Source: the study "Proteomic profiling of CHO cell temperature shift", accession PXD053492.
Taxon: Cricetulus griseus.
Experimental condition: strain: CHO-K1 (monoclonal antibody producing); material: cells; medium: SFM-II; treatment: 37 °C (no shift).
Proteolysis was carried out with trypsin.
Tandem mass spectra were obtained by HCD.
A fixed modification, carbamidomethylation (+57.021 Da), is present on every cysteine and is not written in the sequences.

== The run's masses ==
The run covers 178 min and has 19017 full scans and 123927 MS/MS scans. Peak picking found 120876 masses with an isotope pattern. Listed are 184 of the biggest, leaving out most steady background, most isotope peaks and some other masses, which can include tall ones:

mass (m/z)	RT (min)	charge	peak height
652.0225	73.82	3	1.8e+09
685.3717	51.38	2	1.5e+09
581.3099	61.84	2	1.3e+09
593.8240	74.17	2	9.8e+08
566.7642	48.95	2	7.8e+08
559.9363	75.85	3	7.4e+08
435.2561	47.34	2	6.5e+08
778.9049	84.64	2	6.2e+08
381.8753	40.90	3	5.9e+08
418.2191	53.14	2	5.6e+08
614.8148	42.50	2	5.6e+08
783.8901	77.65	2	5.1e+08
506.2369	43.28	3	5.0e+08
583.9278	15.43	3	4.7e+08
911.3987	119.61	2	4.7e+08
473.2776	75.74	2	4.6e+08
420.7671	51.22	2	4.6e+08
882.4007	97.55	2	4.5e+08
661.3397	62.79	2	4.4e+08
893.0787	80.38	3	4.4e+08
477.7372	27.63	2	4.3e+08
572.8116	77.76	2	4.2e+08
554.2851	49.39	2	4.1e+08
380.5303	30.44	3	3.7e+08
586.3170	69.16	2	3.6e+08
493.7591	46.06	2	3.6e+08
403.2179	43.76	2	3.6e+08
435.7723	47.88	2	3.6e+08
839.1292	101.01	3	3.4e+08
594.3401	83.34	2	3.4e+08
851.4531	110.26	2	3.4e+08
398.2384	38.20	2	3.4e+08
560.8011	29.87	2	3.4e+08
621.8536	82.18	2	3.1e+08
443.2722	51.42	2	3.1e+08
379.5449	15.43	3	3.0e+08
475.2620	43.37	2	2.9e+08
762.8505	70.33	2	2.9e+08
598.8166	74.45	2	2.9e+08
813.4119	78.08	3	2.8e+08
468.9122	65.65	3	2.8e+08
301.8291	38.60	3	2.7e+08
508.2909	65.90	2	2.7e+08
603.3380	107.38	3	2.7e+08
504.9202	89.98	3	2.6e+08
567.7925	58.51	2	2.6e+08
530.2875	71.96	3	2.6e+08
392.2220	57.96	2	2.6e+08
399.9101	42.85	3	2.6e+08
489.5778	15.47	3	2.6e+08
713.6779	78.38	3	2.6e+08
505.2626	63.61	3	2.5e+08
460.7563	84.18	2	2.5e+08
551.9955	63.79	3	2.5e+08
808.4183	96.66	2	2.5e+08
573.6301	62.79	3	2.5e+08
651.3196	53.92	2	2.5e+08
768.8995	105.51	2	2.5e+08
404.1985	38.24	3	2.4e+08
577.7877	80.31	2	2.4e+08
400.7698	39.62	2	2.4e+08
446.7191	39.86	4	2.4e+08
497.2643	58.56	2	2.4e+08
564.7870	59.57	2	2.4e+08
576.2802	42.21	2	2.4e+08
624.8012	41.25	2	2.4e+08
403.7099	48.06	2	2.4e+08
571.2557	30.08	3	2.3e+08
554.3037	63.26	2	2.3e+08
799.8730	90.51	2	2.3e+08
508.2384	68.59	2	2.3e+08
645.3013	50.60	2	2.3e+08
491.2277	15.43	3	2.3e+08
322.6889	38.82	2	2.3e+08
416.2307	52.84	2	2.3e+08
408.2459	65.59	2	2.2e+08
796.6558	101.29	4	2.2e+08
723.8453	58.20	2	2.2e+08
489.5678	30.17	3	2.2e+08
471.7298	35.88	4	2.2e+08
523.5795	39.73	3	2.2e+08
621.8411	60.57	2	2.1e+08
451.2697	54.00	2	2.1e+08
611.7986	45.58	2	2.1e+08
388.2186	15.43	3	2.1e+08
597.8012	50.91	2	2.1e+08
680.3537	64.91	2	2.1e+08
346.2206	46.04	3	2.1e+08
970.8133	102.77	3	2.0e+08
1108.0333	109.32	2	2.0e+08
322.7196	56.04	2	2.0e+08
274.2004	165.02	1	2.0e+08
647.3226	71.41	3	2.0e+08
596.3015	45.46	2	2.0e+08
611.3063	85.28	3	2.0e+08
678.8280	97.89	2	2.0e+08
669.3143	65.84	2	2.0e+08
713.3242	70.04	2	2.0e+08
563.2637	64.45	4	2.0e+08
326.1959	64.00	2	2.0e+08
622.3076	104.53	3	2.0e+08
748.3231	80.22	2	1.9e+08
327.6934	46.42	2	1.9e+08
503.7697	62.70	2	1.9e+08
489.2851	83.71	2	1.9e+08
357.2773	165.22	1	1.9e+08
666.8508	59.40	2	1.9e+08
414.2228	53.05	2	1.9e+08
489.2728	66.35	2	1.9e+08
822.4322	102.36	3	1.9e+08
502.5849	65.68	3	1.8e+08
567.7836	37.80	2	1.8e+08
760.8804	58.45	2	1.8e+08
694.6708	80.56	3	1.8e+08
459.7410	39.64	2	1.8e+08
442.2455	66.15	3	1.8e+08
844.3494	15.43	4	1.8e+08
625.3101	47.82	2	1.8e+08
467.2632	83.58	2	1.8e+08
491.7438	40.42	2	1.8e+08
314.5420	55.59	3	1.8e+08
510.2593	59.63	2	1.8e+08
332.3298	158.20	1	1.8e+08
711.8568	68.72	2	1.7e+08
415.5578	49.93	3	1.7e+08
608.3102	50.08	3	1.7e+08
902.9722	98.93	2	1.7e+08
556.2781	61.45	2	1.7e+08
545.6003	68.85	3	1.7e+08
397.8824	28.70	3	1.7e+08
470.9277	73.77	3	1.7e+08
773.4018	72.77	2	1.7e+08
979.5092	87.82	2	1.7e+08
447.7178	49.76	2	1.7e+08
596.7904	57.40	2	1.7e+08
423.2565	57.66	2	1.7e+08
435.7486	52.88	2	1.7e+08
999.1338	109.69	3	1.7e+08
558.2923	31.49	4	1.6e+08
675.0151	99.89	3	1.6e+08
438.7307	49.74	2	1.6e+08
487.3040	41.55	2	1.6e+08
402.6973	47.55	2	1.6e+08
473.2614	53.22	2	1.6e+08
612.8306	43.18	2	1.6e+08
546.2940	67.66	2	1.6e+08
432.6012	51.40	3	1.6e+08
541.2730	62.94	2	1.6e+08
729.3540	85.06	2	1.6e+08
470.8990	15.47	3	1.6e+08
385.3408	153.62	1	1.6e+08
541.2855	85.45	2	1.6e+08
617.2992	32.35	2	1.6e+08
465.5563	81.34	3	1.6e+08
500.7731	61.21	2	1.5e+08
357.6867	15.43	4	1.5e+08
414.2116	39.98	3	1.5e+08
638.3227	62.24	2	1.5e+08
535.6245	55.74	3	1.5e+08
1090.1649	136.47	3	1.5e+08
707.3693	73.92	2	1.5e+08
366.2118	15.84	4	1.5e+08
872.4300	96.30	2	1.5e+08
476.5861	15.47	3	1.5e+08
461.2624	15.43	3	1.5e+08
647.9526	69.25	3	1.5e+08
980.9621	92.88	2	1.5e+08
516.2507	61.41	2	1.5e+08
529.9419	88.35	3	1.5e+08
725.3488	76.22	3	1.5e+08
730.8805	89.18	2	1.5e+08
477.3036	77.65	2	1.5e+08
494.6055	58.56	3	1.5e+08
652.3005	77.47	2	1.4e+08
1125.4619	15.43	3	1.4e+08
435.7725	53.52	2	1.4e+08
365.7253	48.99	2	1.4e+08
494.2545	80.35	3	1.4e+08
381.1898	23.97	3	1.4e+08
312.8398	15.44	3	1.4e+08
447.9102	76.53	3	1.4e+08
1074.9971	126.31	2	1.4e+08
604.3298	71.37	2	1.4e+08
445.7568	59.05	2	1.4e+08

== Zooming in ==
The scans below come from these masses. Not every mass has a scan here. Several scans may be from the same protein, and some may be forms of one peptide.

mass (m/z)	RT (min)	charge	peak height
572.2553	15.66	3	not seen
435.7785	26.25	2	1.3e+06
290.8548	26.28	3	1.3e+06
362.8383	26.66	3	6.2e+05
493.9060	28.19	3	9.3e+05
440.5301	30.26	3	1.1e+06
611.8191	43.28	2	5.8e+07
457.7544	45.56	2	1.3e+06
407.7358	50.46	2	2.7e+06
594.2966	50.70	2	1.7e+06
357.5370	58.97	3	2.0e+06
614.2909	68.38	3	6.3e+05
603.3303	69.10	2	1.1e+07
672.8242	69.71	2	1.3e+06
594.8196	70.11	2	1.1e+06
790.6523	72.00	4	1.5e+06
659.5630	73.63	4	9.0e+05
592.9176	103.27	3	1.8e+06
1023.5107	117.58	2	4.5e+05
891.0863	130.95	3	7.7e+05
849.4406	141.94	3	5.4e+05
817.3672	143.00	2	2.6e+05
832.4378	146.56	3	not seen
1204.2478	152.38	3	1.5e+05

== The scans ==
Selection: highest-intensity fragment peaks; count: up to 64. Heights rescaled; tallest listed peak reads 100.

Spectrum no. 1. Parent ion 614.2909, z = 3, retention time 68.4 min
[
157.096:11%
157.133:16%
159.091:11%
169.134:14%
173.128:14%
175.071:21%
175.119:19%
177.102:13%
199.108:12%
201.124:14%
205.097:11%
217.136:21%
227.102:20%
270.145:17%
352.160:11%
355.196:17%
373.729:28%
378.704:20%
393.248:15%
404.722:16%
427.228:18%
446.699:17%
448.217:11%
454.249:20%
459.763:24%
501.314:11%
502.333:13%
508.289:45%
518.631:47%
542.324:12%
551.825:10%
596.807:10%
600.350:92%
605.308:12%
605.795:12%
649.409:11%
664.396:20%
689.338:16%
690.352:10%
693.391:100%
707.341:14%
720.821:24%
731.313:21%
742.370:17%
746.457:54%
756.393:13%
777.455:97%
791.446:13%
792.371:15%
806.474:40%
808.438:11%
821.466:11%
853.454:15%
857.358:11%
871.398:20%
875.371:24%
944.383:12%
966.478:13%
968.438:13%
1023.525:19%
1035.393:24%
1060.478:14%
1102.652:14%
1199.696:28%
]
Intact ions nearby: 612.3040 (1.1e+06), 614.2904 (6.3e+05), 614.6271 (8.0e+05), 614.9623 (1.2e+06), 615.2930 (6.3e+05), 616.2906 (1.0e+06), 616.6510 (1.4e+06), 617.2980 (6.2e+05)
Best hit: SGTSHNFSGCISNVFVK (very likely)
Explained peaks:
| m/z | ion |
|---|---|
| 693.391 | y6 |
| 806.474 | y7 |
| 1035.393 | b10 |
| 731.313 | b7 |
| 1023.525 | y9 |
| 393.248 | y3 |
| 857.358 | b9-H2O |

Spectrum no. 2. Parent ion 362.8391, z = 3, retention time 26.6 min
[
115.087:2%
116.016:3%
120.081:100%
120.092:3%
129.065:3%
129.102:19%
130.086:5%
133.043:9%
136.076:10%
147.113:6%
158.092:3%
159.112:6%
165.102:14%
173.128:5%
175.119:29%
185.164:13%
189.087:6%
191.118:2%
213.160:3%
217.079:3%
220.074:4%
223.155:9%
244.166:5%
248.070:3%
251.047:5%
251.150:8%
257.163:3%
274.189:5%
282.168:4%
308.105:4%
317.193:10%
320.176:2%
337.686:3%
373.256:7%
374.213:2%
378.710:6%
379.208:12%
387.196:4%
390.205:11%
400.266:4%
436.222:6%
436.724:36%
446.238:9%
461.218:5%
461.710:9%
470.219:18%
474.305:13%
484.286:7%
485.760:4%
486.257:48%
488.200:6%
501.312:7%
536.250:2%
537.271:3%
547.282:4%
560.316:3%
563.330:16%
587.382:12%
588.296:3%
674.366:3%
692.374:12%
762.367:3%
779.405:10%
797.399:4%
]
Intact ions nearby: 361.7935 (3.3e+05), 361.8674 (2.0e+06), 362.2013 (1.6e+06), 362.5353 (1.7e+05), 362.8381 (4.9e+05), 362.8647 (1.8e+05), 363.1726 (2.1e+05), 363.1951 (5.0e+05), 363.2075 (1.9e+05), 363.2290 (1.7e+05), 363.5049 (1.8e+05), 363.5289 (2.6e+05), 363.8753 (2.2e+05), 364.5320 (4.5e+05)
Best hit: FCSEYRPK (near certain)
Explained peaks:
| m/z | ion |
|---|---|
| 120.081 | imm. F |
| 129.102 | y1-H2O |
| 470.219 | y7++ |
| 563.330 | y4 |
| 692.374 | y5 |
| 390.205 | y6++ |
| 136.076 | imm. Y |
| 779.405 | y6 |
| 133.043 | imm. C(cam) |
| 461.710 | y7-NH3++ |
| 147.113 | y1 |
| 461.218 | y7-H2O++ |
| 244.166 | y2 |
| 130.086 | y1-NH3 |
| 400.266 | y3 |
| 308.105 | b2 |
| 282.168 | y4++ |
| 674.366 | y5-H2O |
| 337.686 | y5-H2O++ |

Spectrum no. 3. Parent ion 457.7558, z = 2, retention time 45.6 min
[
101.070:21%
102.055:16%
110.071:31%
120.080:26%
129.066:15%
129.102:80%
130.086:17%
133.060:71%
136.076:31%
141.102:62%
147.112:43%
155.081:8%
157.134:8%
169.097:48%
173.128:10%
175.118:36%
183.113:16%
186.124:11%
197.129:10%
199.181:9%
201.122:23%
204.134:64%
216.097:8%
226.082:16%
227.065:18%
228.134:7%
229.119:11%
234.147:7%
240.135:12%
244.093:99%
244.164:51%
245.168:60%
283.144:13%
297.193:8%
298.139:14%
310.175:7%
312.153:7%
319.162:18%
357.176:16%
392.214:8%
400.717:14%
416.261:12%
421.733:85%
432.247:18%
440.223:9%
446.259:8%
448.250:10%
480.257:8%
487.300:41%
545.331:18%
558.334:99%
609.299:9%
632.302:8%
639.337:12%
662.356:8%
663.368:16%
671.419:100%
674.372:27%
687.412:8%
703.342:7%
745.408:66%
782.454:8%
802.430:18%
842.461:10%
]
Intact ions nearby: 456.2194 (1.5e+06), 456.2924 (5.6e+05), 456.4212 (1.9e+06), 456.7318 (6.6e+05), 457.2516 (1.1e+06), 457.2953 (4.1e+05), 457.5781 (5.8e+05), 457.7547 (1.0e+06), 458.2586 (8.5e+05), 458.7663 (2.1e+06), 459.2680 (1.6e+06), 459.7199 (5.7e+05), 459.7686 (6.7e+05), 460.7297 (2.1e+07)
Best hit: DQLAAQIR (near certain)
Explained peaks:
| m/z | ion |
|---|---|
| 671.419 | y6 |
| 558.334 | y5 |
| 244.093 | b2 |
| 487.300 | y4 |
| 175.118 | y1 |
| 101.070 | imm. Q |
| 227.065 | b2-NH3 |
| 226.082 | b2-H2O |
| 357.176 | b3 |
| 416.261 | y3 |
| 609.299 | b6-H2O |
| 216.097 | a2 |
| 782.454 | y7-NH3 |

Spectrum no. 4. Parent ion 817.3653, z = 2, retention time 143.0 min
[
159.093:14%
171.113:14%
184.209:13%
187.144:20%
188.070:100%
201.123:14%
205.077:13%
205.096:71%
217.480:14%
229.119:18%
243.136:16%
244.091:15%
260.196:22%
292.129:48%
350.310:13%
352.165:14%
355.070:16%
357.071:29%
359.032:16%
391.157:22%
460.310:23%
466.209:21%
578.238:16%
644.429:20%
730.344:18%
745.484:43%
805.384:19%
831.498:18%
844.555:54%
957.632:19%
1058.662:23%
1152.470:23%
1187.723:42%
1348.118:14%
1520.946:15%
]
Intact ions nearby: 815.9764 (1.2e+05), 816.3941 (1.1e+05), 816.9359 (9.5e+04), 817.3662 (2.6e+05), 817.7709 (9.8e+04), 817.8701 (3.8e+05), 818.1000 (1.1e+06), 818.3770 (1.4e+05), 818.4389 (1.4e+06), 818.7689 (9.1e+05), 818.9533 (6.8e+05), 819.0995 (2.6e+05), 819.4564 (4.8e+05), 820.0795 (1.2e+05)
Best hit: FGFNPLEFENFSW (very likely)
Explained peaks:
| m/z | ion |
|---|---|
| 205.096 | b2 |
| 292.129 | y2 |
| 466.209 | b4 |
| 805.384 | b7 |
| 730.344 | internal PLEFEN |
| 352.165 | b3 |
| 159.093 | imm. W |

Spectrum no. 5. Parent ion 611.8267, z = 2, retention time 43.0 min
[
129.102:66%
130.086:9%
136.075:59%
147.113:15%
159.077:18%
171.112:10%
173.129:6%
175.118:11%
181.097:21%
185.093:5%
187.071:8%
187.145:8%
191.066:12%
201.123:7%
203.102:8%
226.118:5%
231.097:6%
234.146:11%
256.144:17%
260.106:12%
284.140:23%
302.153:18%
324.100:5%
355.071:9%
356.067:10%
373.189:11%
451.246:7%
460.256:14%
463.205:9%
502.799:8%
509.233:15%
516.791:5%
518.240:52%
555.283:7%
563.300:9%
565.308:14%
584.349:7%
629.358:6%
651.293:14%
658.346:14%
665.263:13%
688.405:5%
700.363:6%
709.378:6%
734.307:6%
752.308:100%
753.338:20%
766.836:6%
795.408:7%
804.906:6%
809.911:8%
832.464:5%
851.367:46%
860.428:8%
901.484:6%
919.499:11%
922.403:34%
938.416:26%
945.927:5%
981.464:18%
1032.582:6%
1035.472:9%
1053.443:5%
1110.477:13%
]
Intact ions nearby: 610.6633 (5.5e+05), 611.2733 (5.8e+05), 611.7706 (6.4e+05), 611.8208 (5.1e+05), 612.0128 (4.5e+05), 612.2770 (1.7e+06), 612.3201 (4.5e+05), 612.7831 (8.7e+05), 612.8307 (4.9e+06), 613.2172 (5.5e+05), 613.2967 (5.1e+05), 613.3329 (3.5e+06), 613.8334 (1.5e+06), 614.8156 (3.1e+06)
Best hit: IKGEHPGLSIGD (likely) or IKGEHPGLSLGD (long shot)
I/L variants: identical fragment masses.
Explained peaks for the leading candidate:
| m/z | ion |
|---|---|
| 981.464 | y10 |
| 460.256 | b9++ |
| 565.308 | b5 |
| 658.346 | y7 |
| 191.066 | y2 |
| 919.499 | b9 |
| 451.246 | b9-H2O++ |
| 555.283 | y11++ |
| 795.408 | y8 |
| 1032.582 | b10 |
| 901.484 | b9-H2O |
| 832.464 | b8 |
| 516.791 | b10++ |

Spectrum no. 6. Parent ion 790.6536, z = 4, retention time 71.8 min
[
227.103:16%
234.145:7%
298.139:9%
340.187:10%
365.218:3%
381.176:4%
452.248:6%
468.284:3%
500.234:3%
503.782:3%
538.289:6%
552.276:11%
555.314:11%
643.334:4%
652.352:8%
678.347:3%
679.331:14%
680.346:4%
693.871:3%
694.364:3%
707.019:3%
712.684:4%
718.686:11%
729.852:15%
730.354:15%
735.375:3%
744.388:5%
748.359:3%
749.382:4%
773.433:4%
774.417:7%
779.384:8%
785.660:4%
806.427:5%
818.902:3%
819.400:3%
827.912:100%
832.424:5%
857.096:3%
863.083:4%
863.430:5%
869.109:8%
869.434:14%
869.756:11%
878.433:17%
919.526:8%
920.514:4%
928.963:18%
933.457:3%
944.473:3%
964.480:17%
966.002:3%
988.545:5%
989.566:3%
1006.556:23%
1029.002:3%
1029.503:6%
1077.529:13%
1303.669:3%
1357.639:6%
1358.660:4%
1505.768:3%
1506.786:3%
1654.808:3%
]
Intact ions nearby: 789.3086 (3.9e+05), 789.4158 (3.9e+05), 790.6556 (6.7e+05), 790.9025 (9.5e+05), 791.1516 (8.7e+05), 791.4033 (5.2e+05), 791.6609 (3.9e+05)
Best hit: SKPELPPGLSPEATTPVTPCRPEGGEAGLSK (very likely)
Explained peaks:
| m/z | ion |
|---|---|
| 827.912 | y16++ |
| 1006.556 | b10 |
| 928.963 | y18++ |
| 878.433 | y17++ |
| 964.480 | y19++ |
| 227.103 | internal PE |
| 730.354 | y14++ iso1 |
| 729.852 | y14++ |
| 869.434 | y17-H2O++ |
| 679.331 | y13++ |
| 1077.529 | y21++ |
| 552.276 | y16+++ |
| 555.314 | b5 |
| 718.686 | y21+++ |
| 340.187 | internal PEL |
| 298.139 | internal PEA |
| 919.526 | b9 |
| 869.109 | y26+++ |
| 779.384 | y15++ |
| 652.352 | b13++ |
| 234.145 | y2 |
| 452.248 | internal PPGLS |
| 1029.503 | y20++ iso1 |
| 538.289 | b5-NH3 |
| 1357.639 | y13 |
| 744.388 | b15-H2O++ |
| 988.545 | b10-H2O |
| 819.400 | y16-NH3++ |
| 365.218 | internal LPPG |
| 503.782 | b10++ |
| 944.473 | y10 |
| 1654.808 | y16 |
| 694.364 | b14-NH3++ |
| 1505.768 | b15 |
| 500.234 | internal PEATT |
| 693.871 | b14-H2O++ |
| 818.902 | y16-H2O++ |
| 1029.002 | y20++ |
| 468.284 | internal KPEL |
| 1303.669 | b13 |

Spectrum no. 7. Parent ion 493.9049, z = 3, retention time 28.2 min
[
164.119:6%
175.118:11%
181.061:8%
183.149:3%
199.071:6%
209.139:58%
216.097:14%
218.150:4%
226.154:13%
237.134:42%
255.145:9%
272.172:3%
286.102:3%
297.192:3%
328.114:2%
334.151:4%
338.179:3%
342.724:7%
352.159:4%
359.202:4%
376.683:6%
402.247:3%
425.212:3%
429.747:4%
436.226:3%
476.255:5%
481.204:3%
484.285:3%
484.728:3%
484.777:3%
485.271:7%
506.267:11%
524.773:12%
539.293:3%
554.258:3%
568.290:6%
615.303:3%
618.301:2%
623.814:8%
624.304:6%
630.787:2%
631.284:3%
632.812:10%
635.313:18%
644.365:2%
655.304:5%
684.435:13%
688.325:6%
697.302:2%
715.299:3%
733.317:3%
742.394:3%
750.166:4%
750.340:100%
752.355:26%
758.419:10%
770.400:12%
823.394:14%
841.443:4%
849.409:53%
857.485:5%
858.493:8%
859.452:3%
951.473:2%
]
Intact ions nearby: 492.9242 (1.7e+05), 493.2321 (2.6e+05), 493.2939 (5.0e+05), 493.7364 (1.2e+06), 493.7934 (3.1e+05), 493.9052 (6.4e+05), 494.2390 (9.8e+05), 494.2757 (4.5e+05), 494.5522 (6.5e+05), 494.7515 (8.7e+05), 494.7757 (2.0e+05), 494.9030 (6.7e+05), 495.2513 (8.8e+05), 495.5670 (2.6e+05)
Best hit: SQESPKAPTESYR (near certain)
Explained peaks:
| m/z | ion |
|---|---|
| 752.355 | y6 |
| 823.394 | y7 |
| 216.097 | b2 |
| 524.773 | y9++ |
| 175.118 | y1 |
| 632.812 | y11++ |
| 688.325 | y12-NH3++ |
| 376.683 | y6++ |
| 568.290 | y10++ |
| 199.071 | b2-NH3 |
| 624.304 | y11-NH3++ |
| 655.304 | y5 |
| 297.192 | internal PKA |
| 425.212 | y3 |
| 554.258 | y4 |
| 338.179 | y2 |
| 328.114 | b3-NH3 |
Likely also present: HVDEFSPR, 2+, precursor 493.73. Ions: b2 237.134, y2 272.172, b3 352.159, y3 359.202, b4 481.204, y5 635.313, b6 715.299, y6 750.340, y7 849.409

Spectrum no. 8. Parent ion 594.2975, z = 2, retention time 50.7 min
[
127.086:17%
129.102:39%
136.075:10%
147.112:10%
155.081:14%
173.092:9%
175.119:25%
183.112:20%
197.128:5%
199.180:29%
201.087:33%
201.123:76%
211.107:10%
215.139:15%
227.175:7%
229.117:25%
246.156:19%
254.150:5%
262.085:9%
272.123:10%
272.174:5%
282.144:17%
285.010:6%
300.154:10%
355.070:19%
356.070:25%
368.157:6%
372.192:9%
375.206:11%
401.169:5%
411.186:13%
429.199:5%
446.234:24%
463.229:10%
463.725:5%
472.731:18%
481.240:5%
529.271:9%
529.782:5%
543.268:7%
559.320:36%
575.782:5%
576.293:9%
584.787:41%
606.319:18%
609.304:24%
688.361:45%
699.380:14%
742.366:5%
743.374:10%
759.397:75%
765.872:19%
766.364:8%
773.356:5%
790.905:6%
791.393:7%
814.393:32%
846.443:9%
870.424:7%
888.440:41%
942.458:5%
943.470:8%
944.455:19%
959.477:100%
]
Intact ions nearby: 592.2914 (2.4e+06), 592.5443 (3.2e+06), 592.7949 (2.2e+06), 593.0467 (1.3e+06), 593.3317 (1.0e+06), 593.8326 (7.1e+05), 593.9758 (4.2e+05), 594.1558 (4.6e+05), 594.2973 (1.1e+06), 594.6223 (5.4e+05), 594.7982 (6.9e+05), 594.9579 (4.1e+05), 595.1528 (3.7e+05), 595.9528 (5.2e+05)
Best hit: EVAEAELAEAR (near certain)
Explained peaks:
| m/z | ion |
|---|---|
| 959.477 | y9 |
| 201.123 | a2 |
| 759.397 | y7 |
| 688.361 | y6 |
| 888.440 | y8 |
| 559.320 | y5 |
| 201.087 | internal AE |
| 175.119 | y1 |
| 229.117 | b2 |
| 446.234 | y4 |
| 246.156 | y2 |
| 282.144 | b3-H2O |
| 411.186 | b4-H2O |
| 211.107 | b2-H2O |
| 272.123 | internal AEA |
| 300.154 | b3 |
| 173.092 | internal AE-CO |
| 870.424 | y8-H2O |
| 529.782 | y10++ |
| 742.366 | b7 |
| 429.199 | b4 |
| 401.169 | internal AEAE |

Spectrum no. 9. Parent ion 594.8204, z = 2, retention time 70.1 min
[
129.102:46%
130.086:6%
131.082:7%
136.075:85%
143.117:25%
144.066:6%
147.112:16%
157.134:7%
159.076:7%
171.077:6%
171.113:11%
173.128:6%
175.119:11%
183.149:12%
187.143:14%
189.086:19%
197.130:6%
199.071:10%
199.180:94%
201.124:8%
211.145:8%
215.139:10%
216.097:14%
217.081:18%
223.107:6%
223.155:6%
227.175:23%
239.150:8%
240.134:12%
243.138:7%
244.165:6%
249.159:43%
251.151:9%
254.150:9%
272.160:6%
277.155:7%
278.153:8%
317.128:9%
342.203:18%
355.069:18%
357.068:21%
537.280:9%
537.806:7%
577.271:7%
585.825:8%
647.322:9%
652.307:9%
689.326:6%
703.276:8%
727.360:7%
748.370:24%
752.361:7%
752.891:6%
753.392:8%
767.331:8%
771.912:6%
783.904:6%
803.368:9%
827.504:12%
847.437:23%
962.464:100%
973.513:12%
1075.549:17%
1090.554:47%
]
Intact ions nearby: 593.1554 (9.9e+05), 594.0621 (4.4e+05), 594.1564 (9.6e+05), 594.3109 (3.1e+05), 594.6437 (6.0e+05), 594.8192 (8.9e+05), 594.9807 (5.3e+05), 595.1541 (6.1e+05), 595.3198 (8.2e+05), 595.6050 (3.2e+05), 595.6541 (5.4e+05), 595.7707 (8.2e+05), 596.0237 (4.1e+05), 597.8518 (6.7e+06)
Best hit: LIDVTEEELK (near certain)
Explained peaks:
| m/z | ion |
|---|---|
| 962.464 | y8 |
| 199.180 | a2 |
| 129.102 | y1-H2O |
| 748.370 | y6 |
| 847.437 | y7 |
| 227.175 | b2 |
| 342.203 | b3 |
| 1075.549 | y9 |
| 147.112 | y1 |
| 647.322 | y5 |
| 130.086 | y1-NH3 |
Likely also present: YLSAQKPLLDDSQFR, 3+, precursor 594.31. Ions: y1 175.119, b2 277.155, y4 537.280, y5 652.307, y6 767.331, y9 1090.554

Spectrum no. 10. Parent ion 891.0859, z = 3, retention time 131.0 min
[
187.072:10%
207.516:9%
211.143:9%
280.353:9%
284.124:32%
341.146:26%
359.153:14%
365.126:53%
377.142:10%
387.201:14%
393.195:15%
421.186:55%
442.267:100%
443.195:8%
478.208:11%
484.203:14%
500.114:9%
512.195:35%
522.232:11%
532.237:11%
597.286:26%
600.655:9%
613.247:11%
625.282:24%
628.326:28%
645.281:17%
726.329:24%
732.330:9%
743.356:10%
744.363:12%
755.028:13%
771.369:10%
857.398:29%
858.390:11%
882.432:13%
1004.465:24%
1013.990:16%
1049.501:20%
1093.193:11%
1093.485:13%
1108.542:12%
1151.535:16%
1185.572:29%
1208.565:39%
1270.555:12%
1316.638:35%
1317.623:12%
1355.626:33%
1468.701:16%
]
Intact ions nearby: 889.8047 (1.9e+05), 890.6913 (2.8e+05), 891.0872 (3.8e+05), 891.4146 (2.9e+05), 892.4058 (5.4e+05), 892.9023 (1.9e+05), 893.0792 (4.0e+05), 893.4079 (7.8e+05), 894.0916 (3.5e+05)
Best hit: [+42.0106]-ASTGSQASDIDKIFGFFNDGEPPTK (near certain)
Explained peaks:
| m/z | ion |
|---|---|
| 442.267 | y4 |
| 1208.565 | y11 |
| 1316.638 | b13 |
| 1355.626 | y12 |
| 284.124 | b3-H2O |
| 1185.572 | y22++ |
| 857.398 | y8 |
| 628.326 | y6 |
| 341.146 | b4-H2O |
| 1004.465 | y9 |
| 726.329 | y7-NH3 |
| 1049.501 | y19++ |
| 645.281 | b7 |
| 1151.535 | y10 |
| 1468.701 | y13 |
| 1013.990 | y18++ |
| 359.153 | b4 |
| 743.356 | y7 |
| 187.072 | internal GE |
| 377.142 | internal FND |
| 732.330 | b8 |

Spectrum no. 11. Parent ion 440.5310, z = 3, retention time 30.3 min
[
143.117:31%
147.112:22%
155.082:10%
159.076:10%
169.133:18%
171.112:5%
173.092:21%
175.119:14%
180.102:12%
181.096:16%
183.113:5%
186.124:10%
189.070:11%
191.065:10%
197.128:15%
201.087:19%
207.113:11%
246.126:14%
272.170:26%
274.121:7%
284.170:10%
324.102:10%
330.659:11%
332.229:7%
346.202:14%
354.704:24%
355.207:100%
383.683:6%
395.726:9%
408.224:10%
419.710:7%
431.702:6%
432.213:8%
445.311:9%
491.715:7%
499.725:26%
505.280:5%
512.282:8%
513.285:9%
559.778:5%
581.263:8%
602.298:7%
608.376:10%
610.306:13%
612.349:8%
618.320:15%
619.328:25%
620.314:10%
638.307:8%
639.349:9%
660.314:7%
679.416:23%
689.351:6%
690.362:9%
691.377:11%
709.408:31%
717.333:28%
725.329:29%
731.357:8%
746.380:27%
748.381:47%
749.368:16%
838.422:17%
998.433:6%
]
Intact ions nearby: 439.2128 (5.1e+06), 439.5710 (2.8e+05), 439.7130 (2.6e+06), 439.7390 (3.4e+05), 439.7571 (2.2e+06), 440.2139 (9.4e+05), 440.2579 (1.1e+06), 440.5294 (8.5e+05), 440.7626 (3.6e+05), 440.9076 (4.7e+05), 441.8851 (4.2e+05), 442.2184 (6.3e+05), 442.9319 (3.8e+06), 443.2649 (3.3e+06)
Best hit: SAYCLDSNHPR (near certain)
Explained peaks:
| m/z | ion |
|---|---|
| 725.329 | y6 |
| 272.170 | y2 |
| 499.725 | y8++ |
| 838.422 | y7 |
| 175.119 | y1 |
| 610.306 | y5 |
| 159.076 | b2 |
| 581.263 | y9++ |
| 419.710 | y7++ |
| 998.433 | y8 |

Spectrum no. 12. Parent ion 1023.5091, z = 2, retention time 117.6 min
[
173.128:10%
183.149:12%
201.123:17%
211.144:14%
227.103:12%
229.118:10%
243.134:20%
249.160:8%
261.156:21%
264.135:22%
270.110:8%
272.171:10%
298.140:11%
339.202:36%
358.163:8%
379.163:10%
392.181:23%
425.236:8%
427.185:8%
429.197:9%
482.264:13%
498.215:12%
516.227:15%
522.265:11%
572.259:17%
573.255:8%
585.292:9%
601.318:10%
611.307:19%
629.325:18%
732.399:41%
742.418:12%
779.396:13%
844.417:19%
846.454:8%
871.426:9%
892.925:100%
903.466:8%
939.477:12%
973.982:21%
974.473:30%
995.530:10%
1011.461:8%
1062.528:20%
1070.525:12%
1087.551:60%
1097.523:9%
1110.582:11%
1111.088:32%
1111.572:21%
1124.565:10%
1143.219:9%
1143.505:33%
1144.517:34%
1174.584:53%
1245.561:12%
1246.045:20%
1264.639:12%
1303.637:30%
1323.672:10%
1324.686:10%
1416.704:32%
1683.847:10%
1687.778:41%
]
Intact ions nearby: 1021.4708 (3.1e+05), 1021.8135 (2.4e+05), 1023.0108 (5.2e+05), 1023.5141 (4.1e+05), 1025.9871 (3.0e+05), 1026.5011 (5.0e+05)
Best hit: ADLESLLESPSGNPLNFNK picked at isotope +1 (near certain)
Explained peaks:
| m/z | ion |
|---|---|
| 1087.551 | y10 |
| 1174.584 | y11 |
| 732.399 | y6 |
| 1416.704 | y13 |
| 1303.637 | y12 |
| 261.156 | y2 |
| 611.307 | b6-H2O |
| 629.325 | b6 |
| 516.227 | b5 |
| 498.215 | b5-H2O |
| 1070.525 | y10-NH3 |
| 522.265 | y4 |
| 601.318 | a6 |
| 1124.565 | b11-H2O |
| 871.426 | b8 |
| 429.197 | b4 |
| 903.466 | y8 |
| 846.454 | y7 |

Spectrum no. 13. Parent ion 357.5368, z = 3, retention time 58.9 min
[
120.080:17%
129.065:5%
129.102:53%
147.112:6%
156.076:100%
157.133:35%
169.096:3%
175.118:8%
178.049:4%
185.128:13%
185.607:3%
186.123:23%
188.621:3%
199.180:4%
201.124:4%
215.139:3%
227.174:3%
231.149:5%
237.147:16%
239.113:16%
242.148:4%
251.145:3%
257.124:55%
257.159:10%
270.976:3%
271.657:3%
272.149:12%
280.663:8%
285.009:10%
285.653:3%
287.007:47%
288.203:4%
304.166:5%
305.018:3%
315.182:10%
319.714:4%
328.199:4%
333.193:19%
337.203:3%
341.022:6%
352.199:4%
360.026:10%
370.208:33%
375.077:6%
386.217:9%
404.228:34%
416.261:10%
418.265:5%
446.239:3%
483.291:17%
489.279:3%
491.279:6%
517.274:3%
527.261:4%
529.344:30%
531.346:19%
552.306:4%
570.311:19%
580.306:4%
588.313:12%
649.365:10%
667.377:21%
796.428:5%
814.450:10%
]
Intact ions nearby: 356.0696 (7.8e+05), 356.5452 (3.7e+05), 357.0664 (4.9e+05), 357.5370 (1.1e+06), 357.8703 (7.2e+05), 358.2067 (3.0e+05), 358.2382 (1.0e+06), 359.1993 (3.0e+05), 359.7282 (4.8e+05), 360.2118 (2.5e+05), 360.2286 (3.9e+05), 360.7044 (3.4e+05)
Best hit: AGKFPSLLTH (near certain)
Explained peaks:
| m/z | ion |
|---|---|
| 156.076 | y1 |
| 257.124 | y2 |
| 404.228 | b4 |
| 370.208 | y3 |
| 186.123 | internal GK |
| 667.377 | y6 |
| 333.193 | internal GKF |
| 120.080 | b3-H2O++ |
| 483.291 | y4 |
| 239.113 | y2-H2O |
| 588.313 | b6 |
| 814.450 | y7 |
| 649.365 | y6-H2O |
| 257.159 | b3 |
| 386.217 | b4-H2O |
| 491.279 | y9-H2O++ |
| 796.428 | y7-H2O |
| 129.065 | b2 |
| 199.180 | internal LL-CO |
| 552.306 | y5-H2O |
| 201.124 | internal SL |
| 242.148 | y4++ |
| 352.199 | y3-H2O |
| 251.145 | b5++ |
| 227.174 | internal LL |
| 285.653 | b6-H2O++ |
| 215.139 | internal LT |
| 185.607 | y3++ |

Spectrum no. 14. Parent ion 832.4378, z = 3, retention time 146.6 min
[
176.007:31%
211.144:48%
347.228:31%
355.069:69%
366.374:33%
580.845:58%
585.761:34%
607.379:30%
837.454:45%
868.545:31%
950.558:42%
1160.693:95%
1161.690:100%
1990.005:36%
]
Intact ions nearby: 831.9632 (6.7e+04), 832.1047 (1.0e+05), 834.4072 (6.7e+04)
Best hit: QVWDSEETVFLPLLTEFLSIK picked at isotope +1 (toss-up)
Explained peaks:
| m/z | ion |
|---|---|
| 1161.690 | y10 iso1 |
| 1160.693 | y10 |
| 580.845 | y10++ |
| 950.558 | y8 |
| 347.228 | y3 |
| 607.379 | y5 |

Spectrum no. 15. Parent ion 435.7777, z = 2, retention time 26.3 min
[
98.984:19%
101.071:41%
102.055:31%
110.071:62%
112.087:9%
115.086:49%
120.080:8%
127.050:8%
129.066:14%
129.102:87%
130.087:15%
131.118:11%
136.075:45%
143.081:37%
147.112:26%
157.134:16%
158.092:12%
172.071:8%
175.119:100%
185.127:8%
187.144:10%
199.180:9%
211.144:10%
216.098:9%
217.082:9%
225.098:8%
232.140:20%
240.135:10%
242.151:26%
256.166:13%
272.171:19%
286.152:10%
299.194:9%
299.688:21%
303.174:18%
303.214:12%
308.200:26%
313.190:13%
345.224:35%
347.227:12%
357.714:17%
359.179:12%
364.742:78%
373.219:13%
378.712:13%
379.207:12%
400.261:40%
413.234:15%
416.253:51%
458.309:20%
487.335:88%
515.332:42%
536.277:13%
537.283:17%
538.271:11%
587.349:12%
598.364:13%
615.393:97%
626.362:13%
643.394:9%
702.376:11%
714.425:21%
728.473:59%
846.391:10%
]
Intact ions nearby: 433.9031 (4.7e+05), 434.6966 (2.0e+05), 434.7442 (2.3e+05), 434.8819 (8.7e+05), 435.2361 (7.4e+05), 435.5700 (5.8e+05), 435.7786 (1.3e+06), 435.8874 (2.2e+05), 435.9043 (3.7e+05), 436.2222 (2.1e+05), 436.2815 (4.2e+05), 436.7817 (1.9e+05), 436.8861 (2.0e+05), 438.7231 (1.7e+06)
Best hit: AALQALKR (near certain)
Explained peaks:
| m/z | ion |
|---|---|
| 175.119 | y1 |
| 615.393 | y5 |
| 487.335 | y4 |
| 364.742 | y6++ |
| 728.473 | y6 |
| 115.086 | a2 |
| 101.071 | imm. Q |
| 400.261 | y7++ |
| 143.081 | b2 |
| 242.151 | internal LQ |
| 308.200 | y5++ |
| 299.688 | y5-NH3++ |
| 157.134 | internal AL-CO |
| 598.364 | y5-NH3 |
| 256.166 | b3 |
| 303.214 | y2 |
| 158.092 | y1-NH3 |
| 112.087 | imm. R-NH3 |
| 185.127 | internal AL |

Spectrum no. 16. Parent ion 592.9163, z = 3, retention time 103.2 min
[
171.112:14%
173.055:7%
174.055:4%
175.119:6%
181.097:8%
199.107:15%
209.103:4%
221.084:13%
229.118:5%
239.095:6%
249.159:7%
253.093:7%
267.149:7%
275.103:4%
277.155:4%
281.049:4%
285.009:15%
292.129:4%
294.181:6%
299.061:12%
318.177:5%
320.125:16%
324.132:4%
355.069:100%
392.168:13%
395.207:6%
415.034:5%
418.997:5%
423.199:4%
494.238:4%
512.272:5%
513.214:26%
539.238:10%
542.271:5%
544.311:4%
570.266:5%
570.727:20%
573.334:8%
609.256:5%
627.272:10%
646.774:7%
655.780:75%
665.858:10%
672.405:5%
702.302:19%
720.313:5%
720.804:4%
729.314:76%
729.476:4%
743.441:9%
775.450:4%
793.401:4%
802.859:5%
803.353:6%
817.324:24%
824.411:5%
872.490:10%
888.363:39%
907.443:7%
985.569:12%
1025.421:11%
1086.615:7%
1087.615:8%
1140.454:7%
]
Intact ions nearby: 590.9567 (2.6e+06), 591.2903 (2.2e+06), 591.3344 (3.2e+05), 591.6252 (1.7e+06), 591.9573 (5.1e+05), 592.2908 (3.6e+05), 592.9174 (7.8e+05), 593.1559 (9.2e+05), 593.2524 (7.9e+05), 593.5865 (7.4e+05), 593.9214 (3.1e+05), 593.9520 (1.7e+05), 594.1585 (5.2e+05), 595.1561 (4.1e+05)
Best hit: DGFFGLDHADYFGCR (near certain)
Explained peaks:
| m/z | ion |
|---|---|
| 729.314 | y12++ |
| 655.780 | y11++ |
| 888.363 | y7 |
| 513.214 | y8++ |
| 817.324 | y6 |
| 570.727 | y9++ |
| 702.302 | y5 |
| 320.125 | b3 |
| 171.112 | internal GL |
| 392.168 | y3 |
| 1025.421 | y8 |
| 539.238 | y4 |
| 627.272 | y10++ |
| 1140.454 | y9 |
| 646.774 | y11-H2O++ |
| 173.055 | b2 |
| 253.093 | internal DH |
| 175.119 | y1 |
| 720.313 | y12-H2O++ |
| 229.118 | internal LD |
| 802.859 | y13++ |
| 423.199 | internal GLDH |
| 720.804 | y12-NH3++ |
| 209.103 | internal HA |
| 292.129 | a3 |

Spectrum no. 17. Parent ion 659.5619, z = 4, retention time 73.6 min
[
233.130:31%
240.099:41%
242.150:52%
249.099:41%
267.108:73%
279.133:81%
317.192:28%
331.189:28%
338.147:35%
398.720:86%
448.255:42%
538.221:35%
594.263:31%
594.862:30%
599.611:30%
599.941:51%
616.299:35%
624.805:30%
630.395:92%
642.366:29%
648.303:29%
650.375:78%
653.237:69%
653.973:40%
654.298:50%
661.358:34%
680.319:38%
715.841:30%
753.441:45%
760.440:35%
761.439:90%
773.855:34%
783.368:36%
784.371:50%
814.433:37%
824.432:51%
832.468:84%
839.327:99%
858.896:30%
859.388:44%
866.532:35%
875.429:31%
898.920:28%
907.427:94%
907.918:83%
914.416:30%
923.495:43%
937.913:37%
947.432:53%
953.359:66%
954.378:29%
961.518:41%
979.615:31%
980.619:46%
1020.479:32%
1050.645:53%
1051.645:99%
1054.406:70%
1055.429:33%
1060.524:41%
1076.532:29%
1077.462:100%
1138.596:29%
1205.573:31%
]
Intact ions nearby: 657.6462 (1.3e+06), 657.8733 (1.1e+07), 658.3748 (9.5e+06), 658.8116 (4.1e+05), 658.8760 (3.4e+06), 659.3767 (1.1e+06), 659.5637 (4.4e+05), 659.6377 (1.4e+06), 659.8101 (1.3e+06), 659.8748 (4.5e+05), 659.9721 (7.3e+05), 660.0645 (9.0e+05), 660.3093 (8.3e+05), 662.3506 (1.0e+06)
Best hit: EKDGPHIQDPNQADEEAMTQIIR (very likely)
Explained peaks:
| m/z | ion |
|---|---|
| 630.395 | y5 |
| 761.439 | y6 |
| 832.468 | y7 |
| 961.518 | y8 |
| 680.319 | b12++ |
| 937.913 | b17++ |
| 783.368 | b21+++ |
| 616.299 | b11++ |
| 1020.479 | b9 |
| 1205.573 | y10 |
| 715.841 | b13++ |

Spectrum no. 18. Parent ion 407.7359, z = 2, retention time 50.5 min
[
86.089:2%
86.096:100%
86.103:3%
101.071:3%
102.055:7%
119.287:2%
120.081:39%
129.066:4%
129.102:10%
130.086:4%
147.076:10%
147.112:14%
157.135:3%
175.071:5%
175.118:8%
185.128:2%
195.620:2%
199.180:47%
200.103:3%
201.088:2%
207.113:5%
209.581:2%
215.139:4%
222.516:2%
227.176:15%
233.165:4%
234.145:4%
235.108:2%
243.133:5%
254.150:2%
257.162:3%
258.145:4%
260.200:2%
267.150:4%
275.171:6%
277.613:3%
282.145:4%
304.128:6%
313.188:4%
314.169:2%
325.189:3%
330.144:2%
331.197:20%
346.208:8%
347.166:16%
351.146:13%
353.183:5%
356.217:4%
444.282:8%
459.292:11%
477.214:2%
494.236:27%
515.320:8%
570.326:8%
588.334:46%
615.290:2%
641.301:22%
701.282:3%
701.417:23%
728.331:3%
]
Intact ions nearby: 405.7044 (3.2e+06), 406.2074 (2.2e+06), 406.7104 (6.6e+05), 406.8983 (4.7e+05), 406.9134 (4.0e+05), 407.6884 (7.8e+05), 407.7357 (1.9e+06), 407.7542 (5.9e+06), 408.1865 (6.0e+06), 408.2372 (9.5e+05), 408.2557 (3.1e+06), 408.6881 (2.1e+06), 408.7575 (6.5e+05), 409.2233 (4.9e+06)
Best hit: EGLALPSK (near certain)
Explained peaks:
| m/z | ion |
|---|---|
| 86.096 | imm. L/I |
| 331.197 | y3 |
| 147.112 | y1 |
| 129.102 | y1-H2O |
| 515.320 | y5 |
| 444.282 | y4 |
| 102.055 | a1 |
| 353.183 | b4-H2O |
| 130.086 | y1-NH3 |
| 234.145 | y2 |
| 282.145 | b3-H2O |
| 313.188 | y3-H2O |
| 314.169 | y3-NH3 |

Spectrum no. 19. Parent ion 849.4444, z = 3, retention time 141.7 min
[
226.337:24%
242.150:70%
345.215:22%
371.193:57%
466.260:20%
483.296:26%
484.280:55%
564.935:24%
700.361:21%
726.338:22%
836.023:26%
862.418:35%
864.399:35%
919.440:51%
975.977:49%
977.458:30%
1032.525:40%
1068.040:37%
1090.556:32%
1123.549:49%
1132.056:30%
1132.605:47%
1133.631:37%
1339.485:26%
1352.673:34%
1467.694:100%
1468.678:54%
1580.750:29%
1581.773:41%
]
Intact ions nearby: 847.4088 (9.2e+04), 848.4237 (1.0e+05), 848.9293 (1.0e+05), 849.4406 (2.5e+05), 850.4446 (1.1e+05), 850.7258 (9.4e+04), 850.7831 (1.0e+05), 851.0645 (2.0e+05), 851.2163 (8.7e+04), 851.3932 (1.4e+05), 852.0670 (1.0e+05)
Best hit: GLIQALLDAAIDFDLLEDEESKK (very likely)
Explained peaks:
| m/z | ion |
|---|---|
| 1467.694 | y12 |
| 242.150 | internal IQ |
| 371.193 | internal LDAA |
| 919.440 | y16++ |
| 975.977 | y17++ |
| 1123.549 | y20-NH3++ |
| 1032.525 | y18++ |
| 1068.040 | y19++ |
| 864.399 | y7 |
| 1352.673 | y11 |
| 1090.556 | y9 |
| 1132.056 | y20++ |
| 1580.750 | y13 |
| 483.296 | b5 |
| 345.215 | y3-NH3 |
| 466.260 | b5-NH3 |

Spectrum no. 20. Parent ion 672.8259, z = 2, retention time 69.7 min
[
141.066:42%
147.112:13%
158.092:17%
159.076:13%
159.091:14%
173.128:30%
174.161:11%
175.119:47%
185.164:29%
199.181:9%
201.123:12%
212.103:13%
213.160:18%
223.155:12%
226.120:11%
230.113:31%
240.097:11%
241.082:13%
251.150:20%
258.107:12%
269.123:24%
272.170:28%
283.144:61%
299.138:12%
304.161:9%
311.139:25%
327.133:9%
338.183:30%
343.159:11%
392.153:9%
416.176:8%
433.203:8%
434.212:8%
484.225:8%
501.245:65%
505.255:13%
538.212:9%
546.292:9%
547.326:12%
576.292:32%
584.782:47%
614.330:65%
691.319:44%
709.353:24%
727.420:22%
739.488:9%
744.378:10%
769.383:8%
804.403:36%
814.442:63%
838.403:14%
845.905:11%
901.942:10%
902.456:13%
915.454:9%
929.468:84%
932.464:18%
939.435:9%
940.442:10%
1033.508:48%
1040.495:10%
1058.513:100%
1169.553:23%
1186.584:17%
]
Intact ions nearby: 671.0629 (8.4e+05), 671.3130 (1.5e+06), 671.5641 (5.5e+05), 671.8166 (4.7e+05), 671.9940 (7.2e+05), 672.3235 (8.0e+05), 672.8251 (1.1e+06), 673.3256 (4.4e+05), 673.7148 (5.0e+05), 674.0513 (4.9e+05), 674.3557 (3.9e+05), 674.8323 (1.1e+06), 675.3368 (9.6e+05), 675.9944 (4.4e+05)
Best hit: GTQEDSLLYYR (near certain)
Explained peaks:
| m/z | ion |
|---|---|
| 1058.513 | y8 |
| 929.468 | y7 |
| 501.245 | y3 |
| 614.330 | y4 |
| 814.442 | y6 |
| 584.782 | y9-H2O++ |
| 175.119 | y1 |
| 141.066 | b2-H2O |
| 230.113 | internal TQ |
| 338.183 | y2 |
| 173.128 | internal SL-CO |
| 269.123 | b3-H2O |
| 1169.553 | y9-NH3 |
| 727.420 | y5 |
| 1186.584 | y9 |
| 158.092 | y1-NH3 |
| 212.103 | internal TQ-H2O |
| 159.076 | b2 |
| 258.107 | internal QE |
| 299.138 | internal YY-CO |
| 201.123 | internal SL |
| 240.097 | internal QE-H2O |
| 1040.495 | y8-H2O |
| 327.133 | internal YY |
| 416.176 | b4 |
| 484.225 | y3-NH3 |

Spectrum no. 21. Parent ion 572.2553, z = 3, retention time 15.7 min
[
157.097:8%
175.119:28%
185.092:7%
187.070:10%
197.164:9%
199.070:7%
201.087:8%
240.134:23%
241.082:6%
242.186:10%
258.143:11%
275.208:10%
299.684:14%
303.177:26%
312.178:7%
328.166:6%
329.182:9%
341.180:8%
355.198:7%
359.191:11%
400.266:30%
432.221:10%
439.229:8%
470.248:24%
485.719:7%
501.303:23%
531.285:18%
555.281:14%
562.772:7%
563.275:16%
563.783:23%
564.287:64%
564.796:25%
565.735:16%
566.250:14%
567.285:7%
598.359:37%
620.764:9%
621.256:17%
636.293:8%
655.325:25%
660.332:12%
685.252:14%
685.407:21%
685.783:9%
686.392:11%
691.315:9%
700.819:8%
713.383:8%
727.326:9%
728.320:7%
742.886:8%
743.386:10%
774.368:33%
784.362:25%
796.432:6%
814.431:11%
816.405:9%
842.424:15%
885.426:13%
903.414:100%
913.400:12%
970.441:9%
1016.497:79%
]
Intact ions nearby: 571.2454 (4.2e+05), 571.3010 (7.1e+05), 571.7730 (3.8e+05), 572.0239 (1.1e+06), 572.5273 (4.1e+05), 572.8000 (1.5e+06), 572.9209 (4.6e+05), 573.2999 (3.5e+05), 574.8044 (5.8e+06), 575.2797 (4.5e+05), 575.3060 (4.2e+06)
Best hit: QSLQQCGEEGQSAHR (near certain)
Explained peaks:
| m/z | ion |
|---|---|
| 175.119 | y1 |
| 655.325 | y6 |
| 784.362 | y7 |
| 470.248 | y4 |
| 621.256 | y11-NH3++ |
| 565.735 | y10++ |
| 566.250 | prec-H2O+++ |
| 913.400 | y8 |
| 727.326 | b6-H2O |
| 329.182 | b3 |
| 970.441 | y9 |
| 620.764 | y11-H2O++ |
| 439.229 | b4-H2O |
| 567.285 | b5-H2O |
| 312.178 | y2 |
| 485.719 | y9++ |
| 199.070 | b2-NH3 |
| 328.166 | y6++ |
Likely also present: KLENEVEQR, 2+, precursor 572.80. Ions: b2 242.186, y2 303.177, y3 432.221, y4 531.285, y5 660.332, b6 713.383, y6 774.368, b7 842.424, y7 903.414, y8 1016.497

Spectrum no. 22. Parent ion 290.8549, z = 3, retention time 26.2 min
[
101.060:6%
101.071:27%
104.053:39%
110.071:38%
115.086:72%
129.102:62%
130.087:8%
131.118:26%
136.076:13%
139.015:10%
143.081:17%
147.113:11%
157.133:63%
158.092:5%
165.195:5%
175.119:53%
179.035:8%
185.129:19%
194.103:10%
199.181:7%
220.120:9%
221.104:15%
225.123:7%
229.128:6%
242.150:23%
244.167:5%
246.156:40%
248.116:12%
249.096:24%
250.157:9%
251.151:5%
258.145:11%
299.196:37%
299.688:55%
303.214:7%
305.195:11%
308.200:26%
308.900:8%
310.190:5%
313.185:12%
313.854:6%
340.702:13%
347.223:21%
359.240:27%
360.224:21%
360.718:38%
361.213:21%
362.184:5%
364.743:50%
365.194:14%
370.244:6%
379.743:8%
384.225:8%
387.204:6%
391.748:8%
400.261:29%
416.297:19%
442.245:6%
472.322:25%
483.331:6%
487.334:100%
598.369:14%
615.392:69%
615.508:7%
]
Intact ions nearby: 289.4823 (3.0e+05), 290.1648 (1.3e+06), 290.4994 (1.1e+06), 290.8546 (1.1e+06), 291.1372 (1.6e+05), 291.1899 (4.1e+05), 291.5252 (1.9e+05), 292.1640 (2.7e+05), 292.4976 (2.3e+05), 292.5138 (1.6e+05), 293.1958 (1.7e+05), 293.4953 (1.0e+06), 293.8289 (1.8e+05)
Same neutral mass as scan 15, at another charge and at about the same time. Shared peaks include scan 15's b2, y1, y2, y4, y5, y5++, y6++ and y7++.
Best hit: AALQALKR (near certain)
Explained peaks:
| m/z | ion |
|---|---|
| 487.334 | y4 |
| 115.086 | a2 |
| 615.392 | y5 |
| 299.688 | y5-NH3++ |
| 175.119 | y1 |
| 364.743 | y6++ |
| 400.261 | y7++ |
| 101.071 | imm. Q |
| 308.200 | y5++ |
| 416.297 | y3 |
| 143.081 | b2 |
| 598.369 | y5-NH3 |
| 313.185 | internal ALQ |
| 391.748 | y7-NH3++ |
| 384.225 | b4 |
| 303.214 | y2 |
| 158.092 | y1-NH3 |

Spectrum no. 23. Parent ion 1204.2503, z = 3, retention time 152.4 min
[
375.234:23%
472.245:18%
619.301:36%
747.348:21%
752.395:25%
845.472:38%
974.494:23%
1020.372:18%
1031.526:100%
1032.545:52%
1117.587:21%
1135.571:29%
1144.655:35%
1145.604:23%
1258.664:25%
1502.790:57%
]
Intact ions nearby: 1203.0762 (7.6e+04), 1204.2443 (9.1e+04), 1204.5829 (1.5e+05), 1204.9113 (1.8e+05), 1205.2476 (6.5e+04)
Best hit: ELVEEFLQFVQLDNDSSDPFNLGELLDELSR (very likely)
Explained peaks:
| m/z | ion |
|---|---|
| 1031.526 | y9 |
| 1502.790 | y13 |
| 845.472 | y7 |
| 619.301 | y5 |
| 1135.571 | b9 |
| 1258.664 | y11 |
| 375.234 | y3 |
| 747.348 | b6 |

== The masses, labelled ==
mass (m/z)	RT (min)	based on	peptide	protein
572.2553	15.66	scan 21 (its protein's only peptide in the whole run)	QSLQQCGEEGQSAHR	Rho family-interacting cell polarization regulator 1 (A0A061IAD0) (rests on one peptide)
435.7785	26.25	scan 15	AALQALKR	Chmp4b
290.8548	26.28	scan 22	AALQALKR	Chmp4b
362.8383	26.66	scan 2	FCSEYRPK	Hmgb1
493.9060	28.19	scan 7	SQESPKAPTESYR	Protein FAM162A (A0A9J7JGD7)
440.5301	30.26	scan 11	SAYCLDSNHPR	Fastkd2
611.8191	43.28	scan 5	IKGEHPGLSIGD (I or L uncertain)	Hmgb1
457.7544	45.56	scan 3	DQLAAQIR	Lama5
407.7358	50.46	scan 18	EGLALPSK	Rfc3
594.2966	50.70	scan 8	EVAEAELAEAR	Lama5
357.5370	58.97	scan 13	AGKFPSLLTH	Rpl10a
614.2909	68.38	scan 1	SGTSHNFSGCISNVFVK	Lama5
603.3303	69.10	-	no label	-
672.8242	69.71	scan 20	GTQEDSLLYYR	Lama5
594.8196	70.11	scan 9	LIDVTEEELK	Cytochrome b5 reductase 4 (G3GTC5)
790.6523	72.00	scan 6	SKPELPPGLSPEATTPVTPCRPEGGEAGLSK	Pym1
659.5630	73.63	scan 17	EKDGPHIQDPNQADEEAMTQIIR	Nfya
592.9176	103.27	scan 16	DGFFGLDHADYFGCR	Lama5
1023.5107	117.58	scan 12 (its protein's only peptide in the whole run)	ADLESLLESPSGNPLNFNK picked at isotope +1	Condensin-2 complex subunit G2 isoform 1 (A0A061I068) (rests on one peptide)
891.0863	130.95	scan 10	[+42.0106]-ASTGSQASDIDKIFGFFNDGEPPTK	Protein FAM118B (A0A8C2MX40)
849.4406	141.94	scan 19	GLIQALLDAAIDFDLLEDEESKK	Protein FAM118B (A0A8C2MX40)
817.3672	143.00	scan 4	FGFNPLEFENFSW	Lama5
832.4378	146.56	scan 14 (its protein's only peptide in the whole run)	QVWDSEETVFLPLLTEFLSIK picked at isotope +1 (uncertain)	Rho family-interacting cell polarization regulator 1 (A0A061IAD0), if the peptide is right (rests on one peptide)
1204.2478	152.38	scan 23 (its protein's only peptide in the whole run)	ELVEEFLQFVQLDNDSSDPFNLGELLDELSR	Condensin-2 complex subunit G2 isoform 1 (A0A061I068) (rests on one peptide)

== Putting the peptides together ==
- Scans 1, 3, 4, 8, 16 and 20: 6 peptides of Laminin subunit alpha-5 (Lama5, G3HGW6). These scans cover residues 818-832, 896-908, 2338-2348, 2607-2614, 3159-3169 and 3256-3272 of its 3735 residues.
- Scans 2 and 5: 2 peptides of High mobility group protein B1 (Hmgb1, A0A9J7FX08). These scans cover residues 105-124 of its 215 residues.
- Scans 10 and 19: 2 peptides of Protein FAM118B (LOC100761927, A0A8C2MX40). These scans cover residues 2-26 and 67-89 of its 350 residues.
- Scans 12 and 23: 2 peptides of Condensin-2 complex subunit G2 isoform 1 (H671_5g14907, A0A061I068). These scans cover residues 14-44 and 843-861 of its 1189 residues.